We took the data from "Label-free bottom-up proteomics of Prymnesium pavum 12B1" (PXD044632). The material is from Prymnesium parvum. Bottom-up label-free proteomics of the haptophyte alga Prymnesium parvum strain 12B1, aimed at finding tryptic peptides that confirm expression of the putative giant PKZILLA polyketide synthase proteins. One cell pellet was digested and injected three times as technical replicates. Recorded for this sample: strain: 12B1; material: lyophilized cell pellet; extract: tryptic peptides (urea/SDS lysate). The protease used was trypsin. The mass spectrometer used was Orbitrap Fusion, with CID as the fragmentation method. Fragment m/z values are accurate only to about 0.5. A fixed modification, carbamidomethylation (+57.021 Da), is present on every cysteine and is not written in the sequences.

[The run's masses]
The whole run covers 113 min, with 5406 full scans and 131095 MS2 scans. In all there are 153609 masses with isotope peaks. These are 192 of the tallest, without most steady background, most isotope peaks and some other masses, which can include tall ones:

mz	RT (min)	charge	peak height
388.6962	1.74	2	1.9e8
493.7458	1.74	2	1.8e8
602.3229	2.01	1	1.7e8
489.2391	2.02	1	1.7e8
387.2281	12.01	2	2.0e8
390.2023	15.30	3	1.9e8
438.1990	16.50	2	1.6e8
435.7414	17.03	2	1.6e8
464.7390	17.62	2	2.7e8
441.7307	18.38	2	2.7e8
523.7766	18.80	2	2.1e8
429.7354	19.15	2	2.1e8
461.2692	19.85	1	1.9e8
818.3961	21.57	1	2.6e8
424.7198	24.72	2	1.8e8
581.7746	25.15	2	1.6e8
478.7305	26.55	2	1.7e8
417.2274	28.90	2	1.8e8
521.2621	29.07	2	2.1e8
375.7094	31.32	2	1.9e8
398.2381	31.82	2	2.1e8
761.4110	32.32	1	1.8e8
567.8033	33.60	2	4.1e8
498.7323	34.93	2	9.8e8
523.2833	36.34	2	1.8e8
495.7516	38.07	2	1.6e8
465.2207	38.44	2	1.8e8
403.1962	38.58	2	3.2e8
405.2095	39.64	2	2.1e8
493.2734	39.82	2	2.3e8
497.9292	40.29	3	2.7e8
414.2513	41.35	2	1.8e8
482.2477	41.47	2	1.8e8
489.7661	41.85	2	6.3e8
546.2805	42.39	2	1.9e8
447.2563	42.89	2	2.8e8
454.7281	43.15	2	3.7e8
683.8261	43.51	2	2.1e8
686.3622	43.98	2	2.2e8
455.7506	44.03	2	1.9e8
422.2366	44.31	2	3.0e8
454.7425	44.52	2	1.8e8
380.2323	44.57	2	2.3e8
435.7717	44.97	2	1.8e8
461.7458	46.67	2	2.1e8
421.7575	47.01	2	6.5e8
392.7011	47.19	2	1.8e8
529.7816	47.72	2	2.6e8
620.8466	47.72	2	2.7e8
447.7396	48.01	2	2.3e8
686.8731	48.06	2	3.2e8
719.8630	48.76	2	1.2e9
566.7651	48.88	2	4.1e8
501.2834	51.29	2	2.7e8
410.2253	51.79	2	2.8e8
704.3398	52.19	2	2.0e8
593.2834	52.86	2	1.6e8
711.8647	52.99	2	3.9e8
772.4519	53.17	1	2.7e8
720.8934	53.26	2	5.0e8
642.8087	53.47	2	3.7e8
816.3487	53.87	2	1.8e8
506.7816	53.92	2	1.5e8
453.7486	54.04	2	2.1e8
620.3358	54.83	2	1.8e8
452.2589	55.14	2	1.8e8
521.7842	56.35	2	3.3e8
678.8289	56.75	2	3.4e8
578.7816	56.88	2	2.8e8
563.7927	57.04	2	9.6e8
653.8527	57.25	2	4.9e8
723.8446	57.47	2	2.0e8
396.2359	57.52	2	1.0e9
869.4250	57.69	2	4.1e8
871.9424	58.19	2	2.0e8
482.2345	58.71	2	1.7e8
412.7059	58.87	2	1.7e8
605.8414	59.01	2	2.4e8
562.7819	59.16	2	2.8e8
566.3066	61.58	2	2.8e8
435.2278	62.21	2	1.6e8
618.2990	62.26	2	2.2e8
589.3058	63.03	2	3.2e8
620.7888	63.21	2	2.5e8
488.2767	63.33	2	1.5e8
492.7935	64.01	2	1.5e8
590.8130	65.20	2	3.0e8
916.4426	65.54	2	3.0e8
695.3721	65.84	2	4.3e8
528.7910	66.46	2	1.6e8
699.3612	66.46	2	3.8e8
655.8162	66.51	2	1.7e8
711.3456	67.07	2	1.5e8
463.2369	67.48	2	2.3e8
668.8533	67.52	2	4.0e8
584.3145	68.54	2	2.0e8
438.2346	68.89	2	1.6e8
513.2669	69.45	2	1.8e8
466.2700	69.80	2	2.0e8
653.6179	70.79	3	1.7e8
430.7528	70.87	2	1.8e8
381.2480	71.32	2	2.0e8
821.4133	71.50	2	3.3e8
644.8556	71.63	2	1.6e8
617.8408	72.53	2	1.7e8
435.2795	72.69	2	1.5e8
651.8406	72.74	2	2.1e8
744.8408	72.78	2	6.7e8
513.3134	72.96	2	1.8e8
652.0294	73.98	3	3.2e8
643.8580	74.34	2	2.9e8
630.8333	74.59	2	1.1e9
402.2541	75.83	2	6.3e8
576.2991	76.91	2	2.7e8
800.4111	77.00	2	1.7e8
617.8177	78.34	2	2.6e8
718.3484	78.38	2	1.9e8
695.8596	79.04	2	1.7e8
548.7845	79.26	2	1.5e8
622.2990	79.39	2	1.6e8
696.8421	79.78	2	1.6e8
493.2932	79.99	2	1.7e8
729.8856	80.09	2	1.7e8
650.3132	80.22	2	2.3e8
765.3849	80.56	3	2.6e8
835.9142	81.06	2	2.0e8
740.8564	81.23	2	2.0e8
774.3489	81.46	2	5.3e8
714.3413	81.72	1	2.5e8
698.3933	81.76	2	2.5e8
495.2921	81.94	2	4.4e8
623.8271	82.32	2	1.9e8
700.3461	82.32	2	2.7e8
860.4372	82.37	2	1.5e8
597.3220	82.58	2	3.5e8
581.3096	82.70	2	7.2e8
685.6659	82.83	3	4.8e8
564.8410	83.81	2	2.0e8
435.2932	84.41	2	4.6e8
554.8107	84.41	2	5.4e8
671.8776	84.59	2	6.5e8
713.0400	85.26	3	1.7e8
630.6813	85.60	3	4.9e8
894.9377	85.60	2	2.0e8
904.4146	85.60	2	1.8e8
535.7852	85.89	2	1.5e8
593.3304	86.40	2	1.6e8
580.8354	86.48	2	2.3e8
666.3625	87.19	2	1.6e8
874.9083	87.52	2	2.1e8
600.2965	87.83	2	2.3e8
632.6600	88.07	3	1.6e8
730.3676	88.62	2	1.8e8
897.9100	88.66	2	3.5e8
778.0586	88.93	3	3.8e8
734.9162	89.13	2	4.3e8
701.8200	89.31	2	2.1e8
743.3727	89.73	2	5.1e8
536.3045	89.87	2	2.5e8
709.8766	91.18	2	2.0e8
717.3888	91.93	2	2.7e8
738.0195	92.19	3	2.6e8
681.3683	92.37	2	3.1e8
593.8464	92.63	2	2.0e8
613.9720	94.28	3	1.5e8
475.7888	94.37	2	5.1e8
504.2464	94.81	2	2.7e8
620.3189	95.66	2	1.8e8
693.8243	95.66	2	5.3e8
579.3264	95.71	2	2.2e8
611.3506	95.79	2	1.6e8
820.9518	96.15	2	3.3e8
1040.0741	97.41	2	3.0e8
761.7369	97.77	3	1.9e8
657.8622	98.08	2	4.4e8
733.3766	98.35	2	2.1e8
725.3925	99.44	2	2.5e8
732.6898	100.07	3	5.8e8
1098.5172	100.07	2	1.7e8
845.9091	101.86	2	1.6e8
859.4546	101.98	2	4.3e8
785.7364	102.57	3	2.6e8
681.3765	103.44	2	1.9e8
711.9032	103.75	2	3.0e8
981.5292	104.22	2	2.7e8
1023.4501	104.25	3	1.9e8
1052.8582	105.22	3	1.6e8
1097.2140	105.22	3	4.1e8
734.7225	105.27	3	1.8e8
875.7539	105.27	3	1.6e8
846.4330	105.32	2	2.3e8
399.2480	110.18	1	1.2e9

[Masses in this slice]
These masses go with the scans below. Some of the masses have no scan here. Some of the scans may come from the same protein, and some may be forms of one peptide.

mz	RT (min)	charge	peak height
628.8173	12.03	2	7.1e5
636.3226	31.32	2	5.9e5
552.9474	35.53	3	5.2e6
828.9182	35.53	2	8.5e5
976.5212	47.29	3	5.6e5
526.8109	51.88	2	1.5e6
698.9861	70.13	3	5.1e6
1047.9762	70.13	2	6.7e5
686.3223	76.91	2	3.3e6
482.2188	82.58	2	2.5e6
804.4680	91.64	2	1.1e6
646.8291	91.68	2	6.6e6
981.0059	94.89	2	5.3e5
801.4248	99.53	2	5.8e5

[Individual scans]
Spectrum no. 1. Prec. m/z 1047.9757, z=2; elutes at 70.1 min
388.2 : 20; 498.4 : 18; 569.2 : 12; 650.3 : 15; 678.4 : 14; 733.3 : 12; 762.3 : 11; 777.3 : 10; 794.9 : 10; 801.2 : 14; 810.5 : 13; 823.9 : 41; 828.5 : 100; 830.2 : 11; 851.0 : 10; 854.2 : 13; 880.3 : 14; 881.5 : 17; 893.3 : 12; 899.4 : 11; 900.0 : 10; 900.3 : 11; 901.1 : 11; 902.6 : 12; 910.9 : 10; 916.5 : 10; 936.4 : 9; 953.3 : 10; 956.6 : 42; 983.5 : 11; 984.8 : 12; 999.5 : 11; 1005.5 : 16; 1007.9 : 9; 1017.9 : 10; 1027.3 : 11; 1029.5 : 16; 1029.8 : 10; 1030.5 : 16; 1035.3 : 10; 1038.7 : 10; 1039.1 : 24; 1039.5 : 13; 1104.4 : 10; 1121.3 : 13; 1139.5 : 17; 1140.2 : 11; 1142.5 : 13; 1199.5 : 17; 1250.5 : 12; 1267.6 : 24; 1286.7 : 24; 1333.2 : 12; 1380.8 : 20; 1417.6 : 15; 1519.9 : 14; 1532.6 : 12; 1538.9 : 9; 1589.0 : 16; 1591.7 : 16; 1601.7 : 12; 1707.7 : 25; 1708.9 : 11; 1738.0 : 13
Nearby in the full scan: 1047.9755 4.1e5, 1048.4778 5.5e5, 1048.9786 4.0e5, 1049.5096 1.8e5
Interpretation: VSFDNDMSGWKPSQQPGSK (confident, 99%)
Protein: Uncharacterized protein (AB1Y20_015775, A0AB34K162)
Peak identities:
- y4, 388.2
- y8, 828.5
- y9, 956.6
- y10, 1142.5
- y11, 1199.5
- y12, 1286.7
- y13, 1417.6
- y14, 1532.6
- y15^2, 823.9
- y16^2, 881.5
- b6, 678.4
- b9, 953.3
- b10, 1139.5
- b11, 1267.6
- b15, 1707.7
- y8-18, 810.5
- b9-17, 936.4
- b11-17, 1250.5
- a6, 650.3
- precursor-18^2, 1039.1

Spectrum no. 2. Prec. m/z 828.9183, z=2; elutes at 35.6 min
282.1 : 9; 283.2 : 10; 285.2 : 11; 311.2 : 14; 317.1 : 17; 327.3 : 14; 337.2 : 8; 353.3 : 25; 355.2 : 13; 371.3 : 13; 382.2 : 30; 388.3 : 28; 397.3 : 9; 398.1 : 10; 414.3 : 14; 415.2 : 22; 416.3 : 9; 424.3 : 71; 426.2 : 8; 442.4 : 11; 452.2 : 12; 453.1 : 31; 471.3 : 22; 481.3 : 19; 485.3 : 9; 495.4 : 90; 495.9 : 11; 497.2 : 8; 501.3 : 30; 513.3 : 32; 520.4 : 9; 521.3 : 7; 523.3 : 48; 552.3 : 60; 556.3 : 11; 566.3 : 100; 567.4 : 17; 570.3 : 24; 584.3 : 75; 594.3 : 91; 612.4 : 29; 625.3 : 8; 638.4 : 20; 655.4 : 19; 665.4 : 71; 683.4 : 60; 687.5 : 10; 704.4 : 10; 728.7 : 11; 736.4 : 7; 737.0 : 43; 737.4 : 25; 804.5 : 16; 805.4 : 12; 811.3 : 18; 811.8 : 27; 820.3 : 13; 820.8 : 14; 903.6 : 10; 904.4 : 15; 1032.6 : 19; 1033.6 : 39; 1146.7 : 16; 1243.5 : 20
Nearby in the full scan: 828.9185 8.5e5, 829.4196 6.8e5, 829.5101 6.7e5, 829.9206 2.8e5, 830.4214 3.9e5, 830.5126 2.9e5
Interpretation: GGAPTQIEVTCKPNGK (fairly confident, 90%)
Protein: Uncharacterized protein (AB1Y20_015775, A0AB34K162)
Peak identities:
- y4, 415.2
- y7, 804.5
- y8, 903.6
- y9, 1032.6
- b4, 283.2
- b7, 625.3
- y4-18, 397.3
- y4-17, 398.1
- b6-17, 495.4
- b8-17, 737.4

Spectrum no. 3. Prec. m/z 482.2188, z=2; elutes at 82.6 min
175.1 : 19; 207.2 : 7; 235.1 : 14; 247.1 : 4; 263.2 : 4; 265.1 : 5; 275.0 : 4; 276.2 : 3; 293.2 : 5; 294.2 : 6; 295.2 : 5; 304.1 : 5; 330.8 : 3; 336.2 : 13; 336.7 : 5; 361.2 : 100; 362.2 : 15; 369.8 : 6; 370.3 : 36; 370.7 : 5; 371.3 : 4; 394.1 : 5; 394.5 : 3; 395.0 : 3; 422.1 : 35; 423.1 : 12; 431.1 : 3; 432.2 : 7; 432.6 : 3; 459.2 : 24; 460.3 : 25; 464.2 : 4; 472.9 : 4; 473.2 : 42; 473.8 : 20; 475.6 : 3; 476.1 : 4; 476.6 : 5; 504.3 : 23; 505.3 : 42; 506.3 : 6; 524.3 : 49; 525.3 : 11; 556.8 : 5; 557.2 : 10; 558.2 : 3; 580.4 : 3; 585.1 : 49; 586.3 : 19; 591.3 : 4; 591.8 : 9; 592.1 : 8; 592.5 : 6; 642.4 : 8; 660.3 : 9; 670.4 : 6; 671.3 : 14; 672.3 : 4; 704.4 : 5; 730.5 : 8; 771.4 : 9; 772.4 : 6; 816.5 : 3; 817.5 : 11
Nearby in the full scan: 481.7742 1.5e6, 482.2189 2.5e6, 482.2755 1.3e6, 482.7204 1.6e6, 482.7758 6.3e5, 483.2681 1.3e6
Interpretation: no reliable match

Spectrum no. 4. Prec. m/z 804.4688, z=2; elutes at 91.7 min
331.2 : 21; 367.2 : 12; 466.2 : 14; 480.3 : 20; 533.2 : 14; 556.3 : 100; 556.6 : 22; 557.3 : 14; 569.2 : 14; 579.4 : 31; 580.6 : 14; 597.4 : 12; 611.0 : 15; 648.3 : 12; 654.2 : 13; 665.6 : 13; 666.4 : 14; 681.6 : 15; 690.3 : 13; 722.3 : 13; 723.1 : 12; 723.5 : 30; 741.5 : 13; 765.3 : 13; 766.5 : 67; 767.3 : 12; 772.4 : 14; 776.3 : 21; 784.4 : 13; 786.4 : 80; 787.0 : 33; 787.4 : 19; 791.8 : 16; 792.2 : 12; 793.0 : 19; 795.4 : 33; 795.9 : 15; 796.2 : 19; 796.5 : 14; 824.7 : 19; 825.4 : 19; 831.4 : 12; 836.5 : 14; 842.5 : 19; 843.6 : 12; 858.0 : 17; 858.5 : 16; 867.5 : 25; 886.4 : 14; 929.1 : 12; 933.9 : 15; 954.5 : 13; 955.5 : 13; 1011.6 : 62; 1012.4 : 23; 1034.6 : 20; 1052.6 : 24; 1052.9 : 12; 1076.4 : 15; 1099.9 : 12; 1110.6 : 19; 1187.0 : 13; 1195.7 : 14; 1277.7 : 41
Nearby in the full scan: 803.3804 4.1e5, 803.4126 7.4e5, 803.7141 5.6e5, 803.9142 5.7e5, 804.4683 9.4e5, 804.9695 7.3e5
Interpretation: TIGLLVGSTPLPGAPSK (fairly confident, 90%)
Protein: Uncharacterized protein (AB1Y20_020897, A0AB34JVZ4)
Peak identities:
- y3, 331.2
- y6, 556.3
- y8, 766.5
- y9, 867.5
- y10, 954.5
- y11, 1011.6
- y12, 1110.6
- b6, 597.4
- b8, 741.5
- b9, 842.5
- b11, 1052.6
- b14, 1277.7
- b4-18, 367.2
- b5-18, 480.3
- b6-18, 579.4
- b8-18, 723.5
- b11-18, 1034.6
- precursor-18^2, 795.4
- b6-18 iso1, 580.6
- y8 iso1, 767.3
- b9 iso1, 843.6

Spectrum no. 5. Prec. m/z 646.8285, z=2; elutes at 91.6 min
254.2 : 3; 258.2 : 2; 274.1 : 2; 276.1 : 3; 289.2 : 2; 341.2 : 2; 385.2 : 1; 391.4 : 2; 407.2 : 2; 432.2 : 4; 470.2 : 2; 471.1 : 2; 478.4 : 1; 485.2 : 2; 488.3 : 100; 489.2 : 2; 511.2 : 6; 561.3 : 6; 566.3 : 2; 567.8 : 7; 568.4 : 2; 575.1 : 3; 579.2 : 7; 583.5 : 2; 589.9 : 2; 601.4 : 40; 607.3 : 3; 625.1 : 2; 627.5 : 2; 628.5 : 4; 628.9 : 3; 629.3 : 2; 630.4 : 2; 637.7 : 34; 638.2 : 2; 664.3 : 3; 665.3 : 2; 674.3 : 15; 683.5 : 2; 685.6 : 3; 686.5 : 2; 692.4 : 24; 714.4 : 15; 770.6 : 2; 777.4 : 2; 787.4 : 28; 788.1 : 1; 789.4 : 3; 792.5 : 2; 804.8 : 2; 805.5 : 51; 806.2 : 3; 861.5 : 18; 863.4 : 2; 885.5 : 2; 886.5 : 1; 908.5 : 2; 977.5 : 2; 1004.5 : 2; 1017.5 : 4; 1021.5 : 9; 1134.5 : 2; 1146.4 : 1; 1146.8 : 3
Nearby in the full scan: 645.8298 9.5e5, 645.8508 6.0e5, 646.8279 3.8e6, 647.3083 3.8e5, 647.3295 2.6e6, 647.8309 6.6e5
Interpretation: GTLCFILPDEK (confident, 99%)
Protein: Uncharacterized protein (AB1Y20_015775, A0AB34K162)
Peak identities:
- y2, 276.1
- y4, 488.3
- y5, 601.4
- y6, 714.4
- y7, 861.5
- y8, 1021.5
- y8^2, 511.2
- y9^2, 567.8
- b4, 432.2
- b5, 579.2
- b6, 692.4
- b7, 805.5
- b9, 1017.5
- y4-18, 470.2
- b3-18, 254.2
- b5-18, 561.3
- b6-18, 674.3
- b7-18, 787.4
- precursor-18^2, 637.7
- y4 iso1, 489.2

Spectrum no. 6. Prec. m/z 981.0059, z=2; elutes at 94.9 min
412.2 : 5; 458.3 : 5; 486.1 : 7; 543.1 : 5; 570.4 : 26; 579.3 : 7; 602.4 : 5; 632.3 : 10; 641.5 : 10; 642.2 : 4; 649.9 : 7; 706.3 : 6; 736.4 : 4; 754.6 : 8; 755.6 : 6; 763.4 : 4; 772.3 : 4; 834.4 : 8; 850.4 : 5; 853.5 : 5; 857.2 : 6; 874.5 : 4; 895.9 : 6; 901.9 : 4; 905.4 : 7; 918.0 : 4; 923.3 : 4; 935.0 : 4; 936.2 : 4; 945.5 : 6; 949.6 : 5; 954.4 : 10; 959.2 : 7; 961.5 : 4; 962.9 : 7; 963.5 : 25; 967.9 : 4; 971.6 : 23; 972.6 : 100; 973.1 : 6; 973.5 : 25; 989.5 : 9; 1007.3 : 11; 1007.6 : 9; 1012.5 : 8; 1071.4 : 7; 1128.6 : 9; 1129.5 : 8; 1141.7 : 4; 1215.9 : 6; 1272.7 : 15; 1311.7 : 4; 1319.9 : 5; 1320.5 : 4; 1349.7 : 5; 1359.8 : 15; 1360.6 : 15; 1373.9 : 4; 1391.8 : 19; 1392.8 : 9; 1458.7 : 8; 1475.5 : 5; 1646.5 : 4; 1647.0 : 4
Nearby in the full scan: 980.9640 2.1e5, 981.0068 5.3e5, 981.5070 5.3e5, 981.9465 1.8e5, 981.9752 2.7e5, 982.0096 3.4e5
Interpretation: GLGQFVSGSGVPSFAPSAPAK (confident, 99%)
Protein: Uncharacterized protein (AB1Y20_020897, A0AB34JVZ4)
Peak identities:
- y6, 570.4
- y7, 641.5
- y10, 972.6
- y12, 1128.6
- y14, 1272.7
- y15, 1359.8
- y16, 1458.7
- b6, 602.4
- b11, 989.5
- b15, 1391.8
- b18, 1647.0
- b11-18, 971.6
- b15-18, 1373.9
- a11, 961.5
- y12 iso1, 1129.5
- y15 iso1, 1360.6
- b15 iso1, 1392.8

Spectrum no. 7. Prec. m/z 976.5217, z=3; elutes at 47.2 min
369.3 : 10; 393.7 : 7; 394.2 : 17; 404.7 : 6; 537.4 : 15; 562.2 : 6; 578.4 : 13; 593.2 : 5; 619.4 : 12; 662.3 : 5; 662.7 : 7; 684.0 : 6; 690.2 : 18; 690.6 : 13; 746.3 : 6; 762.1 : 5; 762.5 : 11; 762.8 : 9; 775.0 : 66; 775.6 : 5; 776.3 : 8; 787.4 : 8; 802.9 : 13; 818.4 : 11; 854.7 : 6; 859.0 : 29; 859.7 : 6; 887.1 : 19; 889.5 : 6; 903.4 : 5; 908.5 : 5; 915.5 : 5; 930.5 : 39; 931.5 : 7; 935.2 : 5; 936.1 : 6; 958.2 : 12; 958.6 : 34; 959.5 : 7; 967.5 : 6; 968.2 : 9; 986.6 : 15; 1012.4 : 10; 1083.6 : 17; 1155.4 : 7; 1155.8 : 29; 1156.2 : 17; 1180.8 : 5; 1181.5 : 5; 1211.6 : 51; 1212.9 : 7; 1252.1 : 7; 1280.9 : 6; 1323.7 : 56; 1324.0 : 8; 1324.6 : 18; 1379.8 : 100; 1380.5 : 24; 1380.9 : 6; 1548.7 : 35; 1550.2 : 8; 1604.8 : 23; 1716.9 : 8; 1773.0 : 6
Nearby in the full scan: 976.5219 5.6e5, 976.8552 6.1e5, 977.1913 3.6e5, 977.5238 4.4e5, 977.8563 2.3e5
Interpretation: AKPQPAPQPAPQPAPQPAPQPAPQPAPPR (confident, 99%)
Protein: mRNA-decapping enzyme-like protein (AB1Y20_013247, A0AB34IKP3)
Peak identities:
- y3, 369.3
- y5, 537.4
- y7, 762.5
- y9, 930.5
- y11, 1155.8
- y11^2, 578.4
- y13, 1323.7
- y15, 1548.7
- y15^2, 775.0
- y17, 1716.9
- y17^2, 859.0
- y25^2, 1252.1
- b8, 818.4
- b9, 915.5
- b10, 986.6
- b12, 1211.6
- b14, 1379.8
- b14^2, 690.6
- b16, 1604.8
- b16^2, 802.9
- b18, 1773.0
- b18^2, 887.1
- a10, 958.6
- b11 or b22^2, 1083.6
- y9 iso1, 931.5

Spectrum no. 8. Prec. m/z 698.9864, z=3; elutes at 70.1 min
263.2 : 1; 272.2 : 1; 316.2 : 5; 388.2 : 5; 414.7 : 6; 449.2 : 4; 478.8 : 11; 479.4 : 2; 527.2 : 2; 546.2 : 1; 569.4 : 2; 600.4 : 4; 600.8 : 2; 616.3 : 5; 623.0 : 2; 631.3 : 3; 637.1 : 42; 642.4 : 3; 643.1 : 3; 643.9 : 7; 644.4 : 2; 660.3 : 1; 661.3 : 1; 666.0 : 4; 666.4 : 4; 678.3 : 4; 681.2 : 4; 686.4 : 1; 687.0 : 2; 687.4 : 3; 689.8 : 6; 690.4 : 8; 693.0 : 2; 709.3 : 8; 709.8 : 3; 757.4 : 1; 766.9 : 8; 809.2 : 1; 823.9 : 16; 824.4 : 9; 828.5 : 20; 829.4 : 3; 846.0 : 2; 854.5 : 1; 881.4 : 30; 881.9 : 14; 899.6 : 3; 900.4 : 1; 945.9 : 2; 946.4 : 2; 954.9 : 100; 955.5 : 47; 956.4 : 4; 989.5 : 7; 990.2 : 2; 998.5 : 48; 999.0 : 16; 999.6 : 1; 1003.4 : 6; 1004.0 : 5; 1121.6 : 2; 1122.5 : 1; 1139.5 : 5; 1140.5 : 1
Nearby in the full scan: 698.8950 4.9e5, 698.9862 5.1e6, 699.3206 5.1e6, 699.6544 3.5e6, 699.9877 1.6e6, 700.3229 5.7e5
The same neutral mass as scan 1, in a different charge state and at about the same time. Recurring here: scan 1's b6, b10, y4, y8, y15^2 and y16^2.
Interpretation: VSFDNDMSGWKPSQQPGSK (confident, 99%)
Protein: Uncharacterized protein (AB1Y20_015775, A0AB34K162)
Peak identities:
- y4, 388.2
- y6, 644.4
- y8, 828.5
- y8^2, 414.7
- y9^2, 478.8
- y11^2, 600.4
- y12^2, 643.9
- y13^2, 709.3
- y14^2, 766.9
- y15^2, 823.9
- y16^2, 881.4
- y17^2, 954.9
- y17^3, 637.1
- y18^2, 998.5
- b4, 449.2
- b6, 678.3
- b10, 1139.5
- b3-18, 316.2
- y8 iso1, 829.4
- b10 iso1, 1140.5

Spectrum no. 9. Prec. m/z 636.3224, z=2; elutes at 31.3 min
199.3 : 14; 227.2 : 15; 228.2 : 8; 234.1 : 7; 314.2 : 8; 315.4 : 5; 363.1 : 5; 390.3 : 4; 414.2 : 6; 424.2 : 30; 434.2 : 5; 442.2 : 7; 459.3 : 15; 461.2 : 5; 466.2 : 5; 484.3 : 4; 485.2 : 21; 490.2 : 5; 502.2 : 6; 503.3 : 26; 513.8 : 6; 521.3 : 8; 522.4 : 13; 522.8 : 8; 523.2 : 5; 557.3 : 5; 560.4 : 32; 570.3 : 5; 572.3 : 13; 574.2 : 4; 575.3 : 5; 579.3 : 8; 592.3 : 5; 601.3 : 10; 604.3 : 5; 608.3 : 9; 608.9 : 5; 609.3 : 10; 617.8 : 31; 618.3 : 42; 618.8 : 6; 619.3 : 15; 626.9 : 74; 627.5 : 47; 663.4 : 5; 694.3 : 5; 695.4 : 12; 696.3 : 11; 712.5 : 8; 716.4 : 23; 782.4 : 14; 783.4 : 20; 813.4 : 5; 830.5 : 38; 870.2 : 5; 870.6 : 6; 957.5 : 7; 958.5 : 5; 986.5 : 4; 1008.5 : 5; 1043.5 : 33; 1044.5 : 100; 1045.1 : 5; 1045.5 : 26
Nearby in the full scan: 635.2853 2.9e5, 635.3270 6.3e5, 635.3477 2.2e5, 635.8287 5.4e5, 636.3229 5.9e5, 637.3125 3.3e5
Interpretation: GGGGGGVNGVTGQVR (confident, 99%)
Protein: WD repeat protein mio zinc-ribbon like domain-containing protein (AB1Y20_007789, A0AB34IT14)
Peak identities:
- y4, 459.3
- y5, 560.4
- y7, 716.4
- y8, 830.5
- y10, 986.5
- y11, 1043.5
- y11^2, 522.4
- y13^2, 579.3
- b10, 712.5
- b7-18, 424.2
- b10-18, 694.3
- b10-17, 695.4
- a7, 414.2
- precursor-18^2, 626.9

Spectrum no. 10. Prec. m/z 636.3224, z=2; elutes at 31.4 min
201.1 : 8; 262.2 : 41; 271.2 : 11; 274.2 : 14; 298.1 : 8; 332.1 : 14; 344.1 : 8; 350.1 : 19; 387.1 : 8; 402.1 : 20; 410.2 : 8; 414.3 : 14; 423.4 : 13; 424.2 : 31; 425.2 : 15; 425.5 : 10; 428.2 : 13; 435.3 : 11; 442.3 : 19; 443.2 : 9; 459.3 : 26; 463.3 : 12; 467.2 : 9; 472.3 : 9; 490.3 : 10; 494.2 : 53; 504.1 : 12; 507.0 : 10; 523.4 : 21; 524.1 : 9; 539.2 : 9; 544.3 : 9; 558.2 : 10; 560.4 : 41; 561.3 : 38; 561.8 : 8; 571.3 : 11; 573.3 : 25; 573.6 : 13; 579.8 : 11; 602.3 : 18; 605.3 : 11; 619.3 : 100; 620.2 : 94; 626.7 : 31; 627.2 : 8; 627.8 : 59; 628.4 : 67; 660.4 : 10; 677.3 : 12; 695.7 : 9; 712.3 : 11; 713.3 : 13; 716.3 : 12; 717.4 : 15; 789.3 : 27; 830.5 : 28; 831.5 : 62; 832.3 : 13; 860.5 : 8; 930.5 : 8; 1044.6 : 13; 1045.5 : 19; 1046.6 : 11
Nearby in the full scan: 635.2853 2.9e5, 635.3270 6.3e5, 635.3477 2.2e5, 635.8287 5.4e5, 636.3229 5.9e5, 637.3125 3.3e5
Same precursor as scan 9 and at about the same time. The peaks in common include scan 9's b10, y4, y5, y7 and y8.
Interpretation: GGGGGGVNGVTGQVR (confident, 99%)
Protein: WD repeat protein mio zinc-ribbon like domain-containing protein (AB1Y20_007789, A0AB34IT14)
Peak identities:
- y2, 274.2
- y3, 402.1
- y4, 459.3
- y5, 560.4
- y7, 716.3
- y8, 830.5
- y10^2, 494.2
- b7, 442.3
- b10, 712.3
- b7-18, 424.2
- b8-17, 539.2
- a4, 201.1
- a7, 414.3
- precursor-18^2, 627.2

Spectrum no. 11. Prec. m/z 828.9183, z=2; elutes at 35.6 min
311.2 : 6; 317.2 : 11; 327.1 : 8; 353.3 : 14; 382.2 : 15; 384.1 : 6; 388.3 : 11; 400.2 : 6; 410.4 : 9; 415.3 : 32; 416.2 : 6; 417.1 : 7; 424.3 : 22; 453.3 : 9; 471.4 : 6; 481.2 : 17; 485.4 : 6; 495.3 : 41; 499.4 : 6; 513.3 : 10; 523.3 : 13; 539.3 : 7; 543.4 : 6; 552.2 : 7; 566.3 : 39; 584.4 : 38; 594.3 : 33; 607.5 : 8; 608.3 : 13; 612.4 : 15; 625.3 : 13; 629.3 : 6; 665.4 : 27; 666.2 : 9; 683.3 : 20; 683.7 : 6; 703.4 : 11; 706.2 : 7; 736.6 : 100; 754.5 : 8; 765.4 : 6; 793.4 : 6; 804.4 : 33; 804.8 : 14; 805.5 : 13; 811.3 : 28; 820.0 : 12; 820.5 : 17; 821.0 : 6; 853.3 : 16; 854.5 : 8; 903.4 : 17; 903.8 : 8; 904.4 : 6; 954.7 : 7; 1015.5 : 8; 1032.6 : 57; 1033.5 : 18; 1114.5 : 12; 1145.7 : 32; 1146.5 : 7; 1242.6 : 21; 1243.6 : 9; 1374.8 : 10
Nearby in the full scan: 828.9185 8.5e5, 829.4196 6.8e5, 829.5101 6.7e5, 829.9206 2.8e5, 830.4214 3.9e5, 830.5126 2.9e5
Same precursor as scan 2 and at about the same time. Recurring here: that scan's b7, y4, y7, y8 and y9.
Interpretation: GGAPTQIEVTCKPNGK (confident, 99%)
Protein: Uncharacterized protein (AB1Y20_015775, A0AB34K162)
Peak identities:
- y4, 415.3
- y5, 543.4
- y6, 703.4
- y7, 804.4
- y8, 903.4
- y9, 1032.6
- y10, 1145.7
- y12, 1374.8
- y13^2, 736.6
- b5, 384.1
- b7, 625.3
- b8, 754.5
- b9, 853.3
- b10, 954.7
- b11, 1114.5
- b12, 1242.6
- y9-17, 1015.5
- b6-17, 495.3
- b7-18, 607.5
- b7-17, 608.3
- precursor-18^2, 820.0
- y4 iso1, 416.2
- b9 iso1, 854.5
- y9 iso1, 1033.5
- y10 iso1, 1146.5
- b12 iso1, 1243.6

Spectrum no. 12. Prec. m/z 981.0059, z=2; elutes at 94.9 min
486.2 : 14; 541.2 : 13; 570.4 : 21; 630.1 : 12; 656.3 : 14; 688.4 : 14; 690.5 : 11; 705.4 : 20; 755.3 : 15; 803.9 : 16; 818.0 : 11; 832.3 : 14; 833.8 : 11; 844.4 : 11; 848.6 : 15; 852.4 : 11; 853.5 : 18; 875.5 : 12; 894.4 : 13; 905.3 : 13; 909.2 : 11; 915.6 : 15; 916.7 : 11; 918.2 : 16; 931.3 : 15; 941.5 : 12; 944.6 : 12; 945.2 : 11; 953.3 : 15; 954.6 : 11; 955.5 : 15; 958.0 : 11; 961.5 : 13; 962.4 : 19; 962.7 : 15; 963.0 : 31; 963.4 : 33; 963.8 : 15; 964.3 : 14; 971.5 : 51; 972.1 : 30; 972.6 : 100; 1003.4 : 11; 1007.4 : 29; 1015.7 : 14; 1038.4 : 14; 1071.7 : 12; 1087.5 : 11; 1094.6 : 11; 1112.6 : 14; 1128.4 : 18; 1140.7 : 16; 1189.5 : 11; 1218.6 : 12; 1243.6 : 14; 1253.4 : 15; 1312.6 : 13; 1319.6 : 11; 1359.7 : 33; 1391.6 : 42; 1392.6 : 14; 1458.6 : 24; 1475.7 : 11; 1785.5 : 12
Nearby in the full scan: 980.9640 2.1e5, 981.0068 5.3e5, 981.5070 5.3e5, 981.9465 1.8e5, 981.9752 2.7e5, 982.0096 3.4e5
Same precursor as scan 6 and at about the same time. Recurring here: that scan's b15, y6, y12, y15 and y16.
Interpretation: GLGQFVSGSGVPSFAPSAPAK (fairly confident, 90%)
Protein: Uncharacterized protein (AB1Y20_020897, A0AB34JVZ4)
Peak identities:
- y6, 570.4
- y9, 875.5
- y11, 1071.7
- y12, 1128.4
- y15, 1359.7
- y16, 1458.6
- b15, 1391.6
- y10-17, 955.5
- b5-17, 486.2
- precursor-18^2, 972.1
- b15 iso1, 1392.6

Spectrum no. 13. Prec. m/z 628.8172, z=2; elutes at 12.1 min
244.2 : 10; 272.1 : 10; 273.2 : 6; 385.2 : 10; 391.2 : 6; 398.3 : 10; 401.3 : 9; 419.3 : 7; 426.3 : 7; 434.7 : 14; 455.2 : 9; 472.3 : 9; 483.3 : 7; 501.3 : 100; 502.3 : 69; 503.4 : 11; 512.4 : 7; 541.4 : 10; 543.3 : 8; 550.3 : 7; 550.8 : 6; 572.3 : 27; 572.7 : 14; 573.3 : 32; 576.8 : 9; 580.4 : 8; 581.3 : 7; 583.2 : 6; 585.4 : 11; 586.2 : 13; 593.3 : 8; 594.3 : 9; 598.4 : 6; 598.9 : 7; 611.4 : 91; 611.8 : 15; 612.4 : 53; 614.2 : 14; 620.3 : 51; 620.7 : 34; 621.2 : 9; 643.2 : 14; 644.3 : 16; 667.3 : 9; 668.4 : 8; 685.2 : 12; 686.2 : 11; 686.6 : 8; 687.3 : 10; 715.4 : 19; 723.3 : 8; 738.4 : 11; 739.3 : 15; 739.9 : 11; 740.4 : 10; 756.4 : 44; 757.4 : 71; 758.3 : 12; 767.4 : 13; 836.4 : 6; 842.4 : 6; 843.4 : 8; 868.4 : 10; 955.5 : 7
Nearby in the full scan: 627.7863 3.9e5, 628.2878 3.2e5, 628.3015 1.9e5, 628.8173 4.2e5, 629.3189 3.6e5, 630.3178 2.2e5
Interpretation: GTQQQAAAPTQR (confident, 99%)
Protein: Uncharacterized protein (AB1Y20_020897, A0AB34JVZ4)
Peak identities:
- y4, 501.3
- y5, 572.3
- y6, 643.2
- y8, 842.4
- b5, 543.3
- b6, 614.2
- b7, 685.2
- b8, 756.4
- y4-18, 483.3
- b4-17, 398.3
- b7-18, 667.3
- b8-18, 738.4
- b8-17, 739.3
- b9-17, 836.4
- precursor-17^2, 620.7

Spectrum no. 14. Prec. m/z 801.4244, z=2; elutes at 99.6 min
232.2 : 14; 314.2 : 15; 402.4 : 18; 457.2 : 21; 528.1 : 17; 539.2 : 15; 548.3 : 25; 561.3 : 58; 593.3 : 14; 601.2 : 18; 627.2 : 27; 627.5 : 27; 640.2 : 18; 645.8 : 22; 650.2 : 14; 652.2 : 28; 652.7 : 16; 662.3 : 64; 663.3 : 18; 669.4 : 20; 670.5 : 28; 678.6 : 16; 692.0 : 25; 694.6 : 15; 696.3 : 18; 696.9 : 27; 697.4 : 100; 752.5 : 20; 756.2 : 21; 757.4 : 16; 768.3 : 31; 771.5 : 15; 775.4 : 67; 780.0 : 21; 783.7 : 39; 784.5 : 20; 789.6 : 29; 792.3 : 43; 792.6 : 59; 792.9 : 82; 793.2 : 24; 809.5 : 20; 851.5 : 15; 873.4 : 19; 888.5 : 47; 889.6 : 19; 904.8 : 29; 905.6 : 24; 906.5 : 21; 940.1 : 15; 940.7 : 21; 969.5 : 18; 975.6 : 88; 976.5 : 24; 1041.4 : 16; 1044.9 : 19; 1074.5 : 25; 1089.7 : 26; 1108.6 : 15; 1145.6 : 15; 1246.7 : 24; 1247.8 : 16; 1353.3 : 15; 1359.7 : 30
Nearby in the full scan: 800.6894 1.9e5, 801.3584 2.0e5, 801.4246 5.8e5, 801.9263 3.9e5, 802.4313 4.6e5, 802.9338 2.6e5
Interpretation: NQLTAVSLLTDAAER (confident, 99%)
Protein: Uncharacterized protein (AB1Y20_020897, A0AB34JVZ4)
Peak identities:
- y5, 561.3
- y6, 662.3
- y7, 775.4
- y8, 888.5
- y9, 975.6
- y10, 1074.5
- y11, 1145.6
- y12, 1246.7
- y13, 1359.7
- b4, 457.2
- b5, 528.1
- b6, 627.5
- b9, 940.7
- b10, 1041.4
- b7-18, 696.3
- b7-17, 697.4
- b8-18, 809.5
- precursor-18^2, 792.9
- y6 iso1, 663.3
- y8 iso1, 889.6
- y9 iso1, 976.5
- y12 iso1, 1247.8

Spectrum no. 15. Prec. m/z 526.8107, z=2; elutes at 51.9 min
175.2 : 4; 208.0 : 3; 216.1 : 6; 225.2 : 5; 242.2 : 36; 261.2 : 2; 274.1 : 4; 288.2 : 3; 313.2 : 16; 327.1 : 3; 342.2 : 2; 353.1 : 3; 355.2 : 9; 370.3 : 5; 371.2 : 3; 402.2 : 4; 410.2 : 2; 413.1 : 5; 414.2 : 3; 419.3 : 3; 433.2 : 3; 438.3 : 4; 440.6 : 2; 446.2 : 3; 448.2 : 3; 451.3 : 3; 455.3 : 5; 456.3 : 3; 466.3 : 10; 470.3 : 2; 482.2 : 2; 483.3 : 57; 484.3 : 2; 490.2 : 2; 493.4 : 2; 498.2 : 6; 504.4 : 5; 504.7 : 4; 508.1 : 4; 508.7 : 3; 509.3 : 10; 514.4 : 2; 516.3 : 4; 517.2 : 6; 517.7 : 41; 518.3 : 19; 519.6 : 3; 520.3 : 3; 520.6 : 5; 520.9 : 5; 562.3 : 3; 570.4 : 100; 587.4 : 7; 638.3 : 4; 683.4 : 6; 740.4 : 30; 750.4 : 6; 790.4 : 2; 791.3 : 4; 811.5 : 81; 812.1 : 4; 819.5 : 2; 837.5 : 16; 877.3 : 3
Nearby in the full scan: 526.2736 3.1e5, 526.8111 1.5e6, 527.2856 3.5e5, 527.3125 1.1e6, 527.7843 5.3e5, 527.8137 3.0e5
Interpretation: LQAGLPAGAVR (confident, 99%)
Protein: Aminotransferase class V domain-containing protein (AB1Y20_001122, A0AB34KAI8)
Peak identities:
- y1, 175.2
- y4, 402.2
- y6, 570.4
- y7, 683.4
- y8, 740.4
- y9, 811.5
- b2, 242.2
- b3, 313.2
- b4, 370.3
- b5, 483.3
- b2-17, 225.2
- b5-17, 466.3
- b6-18, 562.3
- precursor-18^2, 517.7
- b5 iso1, 484.3

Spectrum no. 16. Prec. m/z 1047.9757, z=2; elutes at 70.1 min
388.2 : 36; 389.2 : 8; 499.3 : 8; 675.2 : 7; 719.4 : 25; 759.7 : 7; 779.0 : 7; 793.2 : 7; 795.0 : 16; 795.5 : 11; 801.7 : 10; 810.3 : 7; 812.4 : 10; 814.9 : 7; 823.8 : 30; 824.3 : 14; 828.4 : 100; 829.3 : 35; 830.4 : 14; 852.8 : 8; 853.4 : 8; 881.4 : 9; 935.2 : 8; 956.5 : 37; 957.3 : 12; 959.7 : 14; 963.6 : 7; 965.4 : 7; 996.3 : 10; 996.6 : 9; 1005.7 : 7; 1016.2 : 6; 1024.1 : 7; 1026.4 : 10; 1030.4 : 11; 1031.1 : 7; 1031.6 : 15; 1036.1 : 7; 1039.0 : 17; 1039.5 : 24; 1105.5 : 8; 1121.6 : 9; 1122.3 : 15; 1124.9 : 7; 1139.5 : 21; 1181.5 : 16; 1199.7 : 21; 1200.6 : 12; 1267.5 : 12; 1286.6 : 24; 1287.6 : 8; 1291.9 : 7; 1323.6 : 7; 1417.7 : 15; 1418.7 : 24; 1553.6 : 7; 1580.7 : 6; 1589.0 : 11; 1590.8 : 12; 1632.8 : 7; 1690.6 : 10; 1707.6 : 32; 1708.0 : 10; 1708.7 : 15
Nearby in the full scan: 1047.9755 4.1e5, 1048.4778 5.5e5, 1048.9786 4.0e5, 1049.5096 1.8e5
The same precursor as scan 1 and at about the same time. Shared peaks include that scan's y4, y8, y9, y11, y12, y13, y15^2 and y16^2.
Interpretation: VSFDNDMSGWKPSQQPGSK (fairly confident, 90%)
Protein: Uncharacterized protein (AB1Y20_015775, A0AB34K162)
Peak identities:
- y4, 388.2
- y8, 828.4
- y9, 956.5
- y11, 1199.7
- y12, 1286.6
- y13, 1417.7
- y15^2, 823.8
- y16^2, 881.4
- b10, 1139.5
- b11, 1267.5
- b15, 1707.6
- y5-17, 499.3
- y8-18, 810.3
- y15-18^2, 814.9
- b10-17, 1122.3
- b15-17, 1690.6
- precursor-18^2, 1039.0
- y4 iso1, 389.2
- y8 iso1, 829.3
- y11 iso1, 1200.6
- y12 iso1, 1287.6

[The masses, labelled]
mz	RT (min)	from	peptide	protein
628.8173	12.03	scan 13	GTQQQAAAPTQR	Uncharacterized protein (A0AB34JVZ4)
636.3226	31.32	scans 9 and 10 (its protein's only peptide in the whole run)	GGGGGGVNGVTGQVR	WD repeat protein mio zinc-ribbon like domain-containing protein (A0AB34IT14) (rests on one peptide)
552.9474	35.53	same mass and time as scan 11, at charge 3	GGAPTQIEVTCKPNGK	Uncharacterized protein (A0AB34K162)
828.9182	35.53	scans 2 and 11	GGAPTQIEVTCKPNGK	Uncharacterized protein (A0AB34K162)
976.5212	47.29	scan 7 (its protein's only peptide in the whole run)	AKPQPAPQPAPQPAPQPAPQPAPQPAPPR	mRNA-decapping enzyme-like protein (A0AB34IKP3) (rests on one peptide)
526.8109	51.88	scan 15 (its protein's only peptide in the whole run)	LQAGLPAGAVR	Aminotransferase class V domain-containing protein (A0AB34KAI8) (rests on one peptide)
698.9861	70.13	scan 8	VSFDNDMSGWKPSQQPGSK	Uncharacterized protein (A0AB34K162)
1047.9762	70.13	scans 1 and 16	VSFDNDMSGWKPSQQPGSK	Uncharacterized protein (A0AB34K162)
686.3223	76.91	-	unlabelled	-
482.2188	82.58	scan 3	unlabelled	-
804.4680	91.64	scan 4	TIGLLVGSTPLPGAPSK	Uncharacterized protein (A0AB34JVZ4)
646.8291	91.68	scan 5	GTLCFILPDEK	Uncharacterized protein (A0AB34K162)
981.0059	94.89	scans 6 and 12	GLGQFVSGSGVPSFAPSAPAK	Uncharacterized protein (A0AB34JVZ4)
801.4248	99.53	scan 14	NQLTAVSLLTDAAER	Uncharacterized protein (A0AB34JVZ4)

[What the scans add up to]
- Scans 1, 2, 5, 8, 11 and 16: 3 peptides of Uncharacterized protein (AB1Y20_015775, A0AB34K162). These scans cover residues 37-55, 193-208 and 214-224 of its 237 residues.
- Scans 4, 6, 12, 13 and 14: 4 peptides of Uncharacterized protein (AB1Y20_020897, A0AB34JVZ4). These scans cover residues 1299-1319, 1453-1469, 1596-1610 and 1799-1810 of its 1819 residues.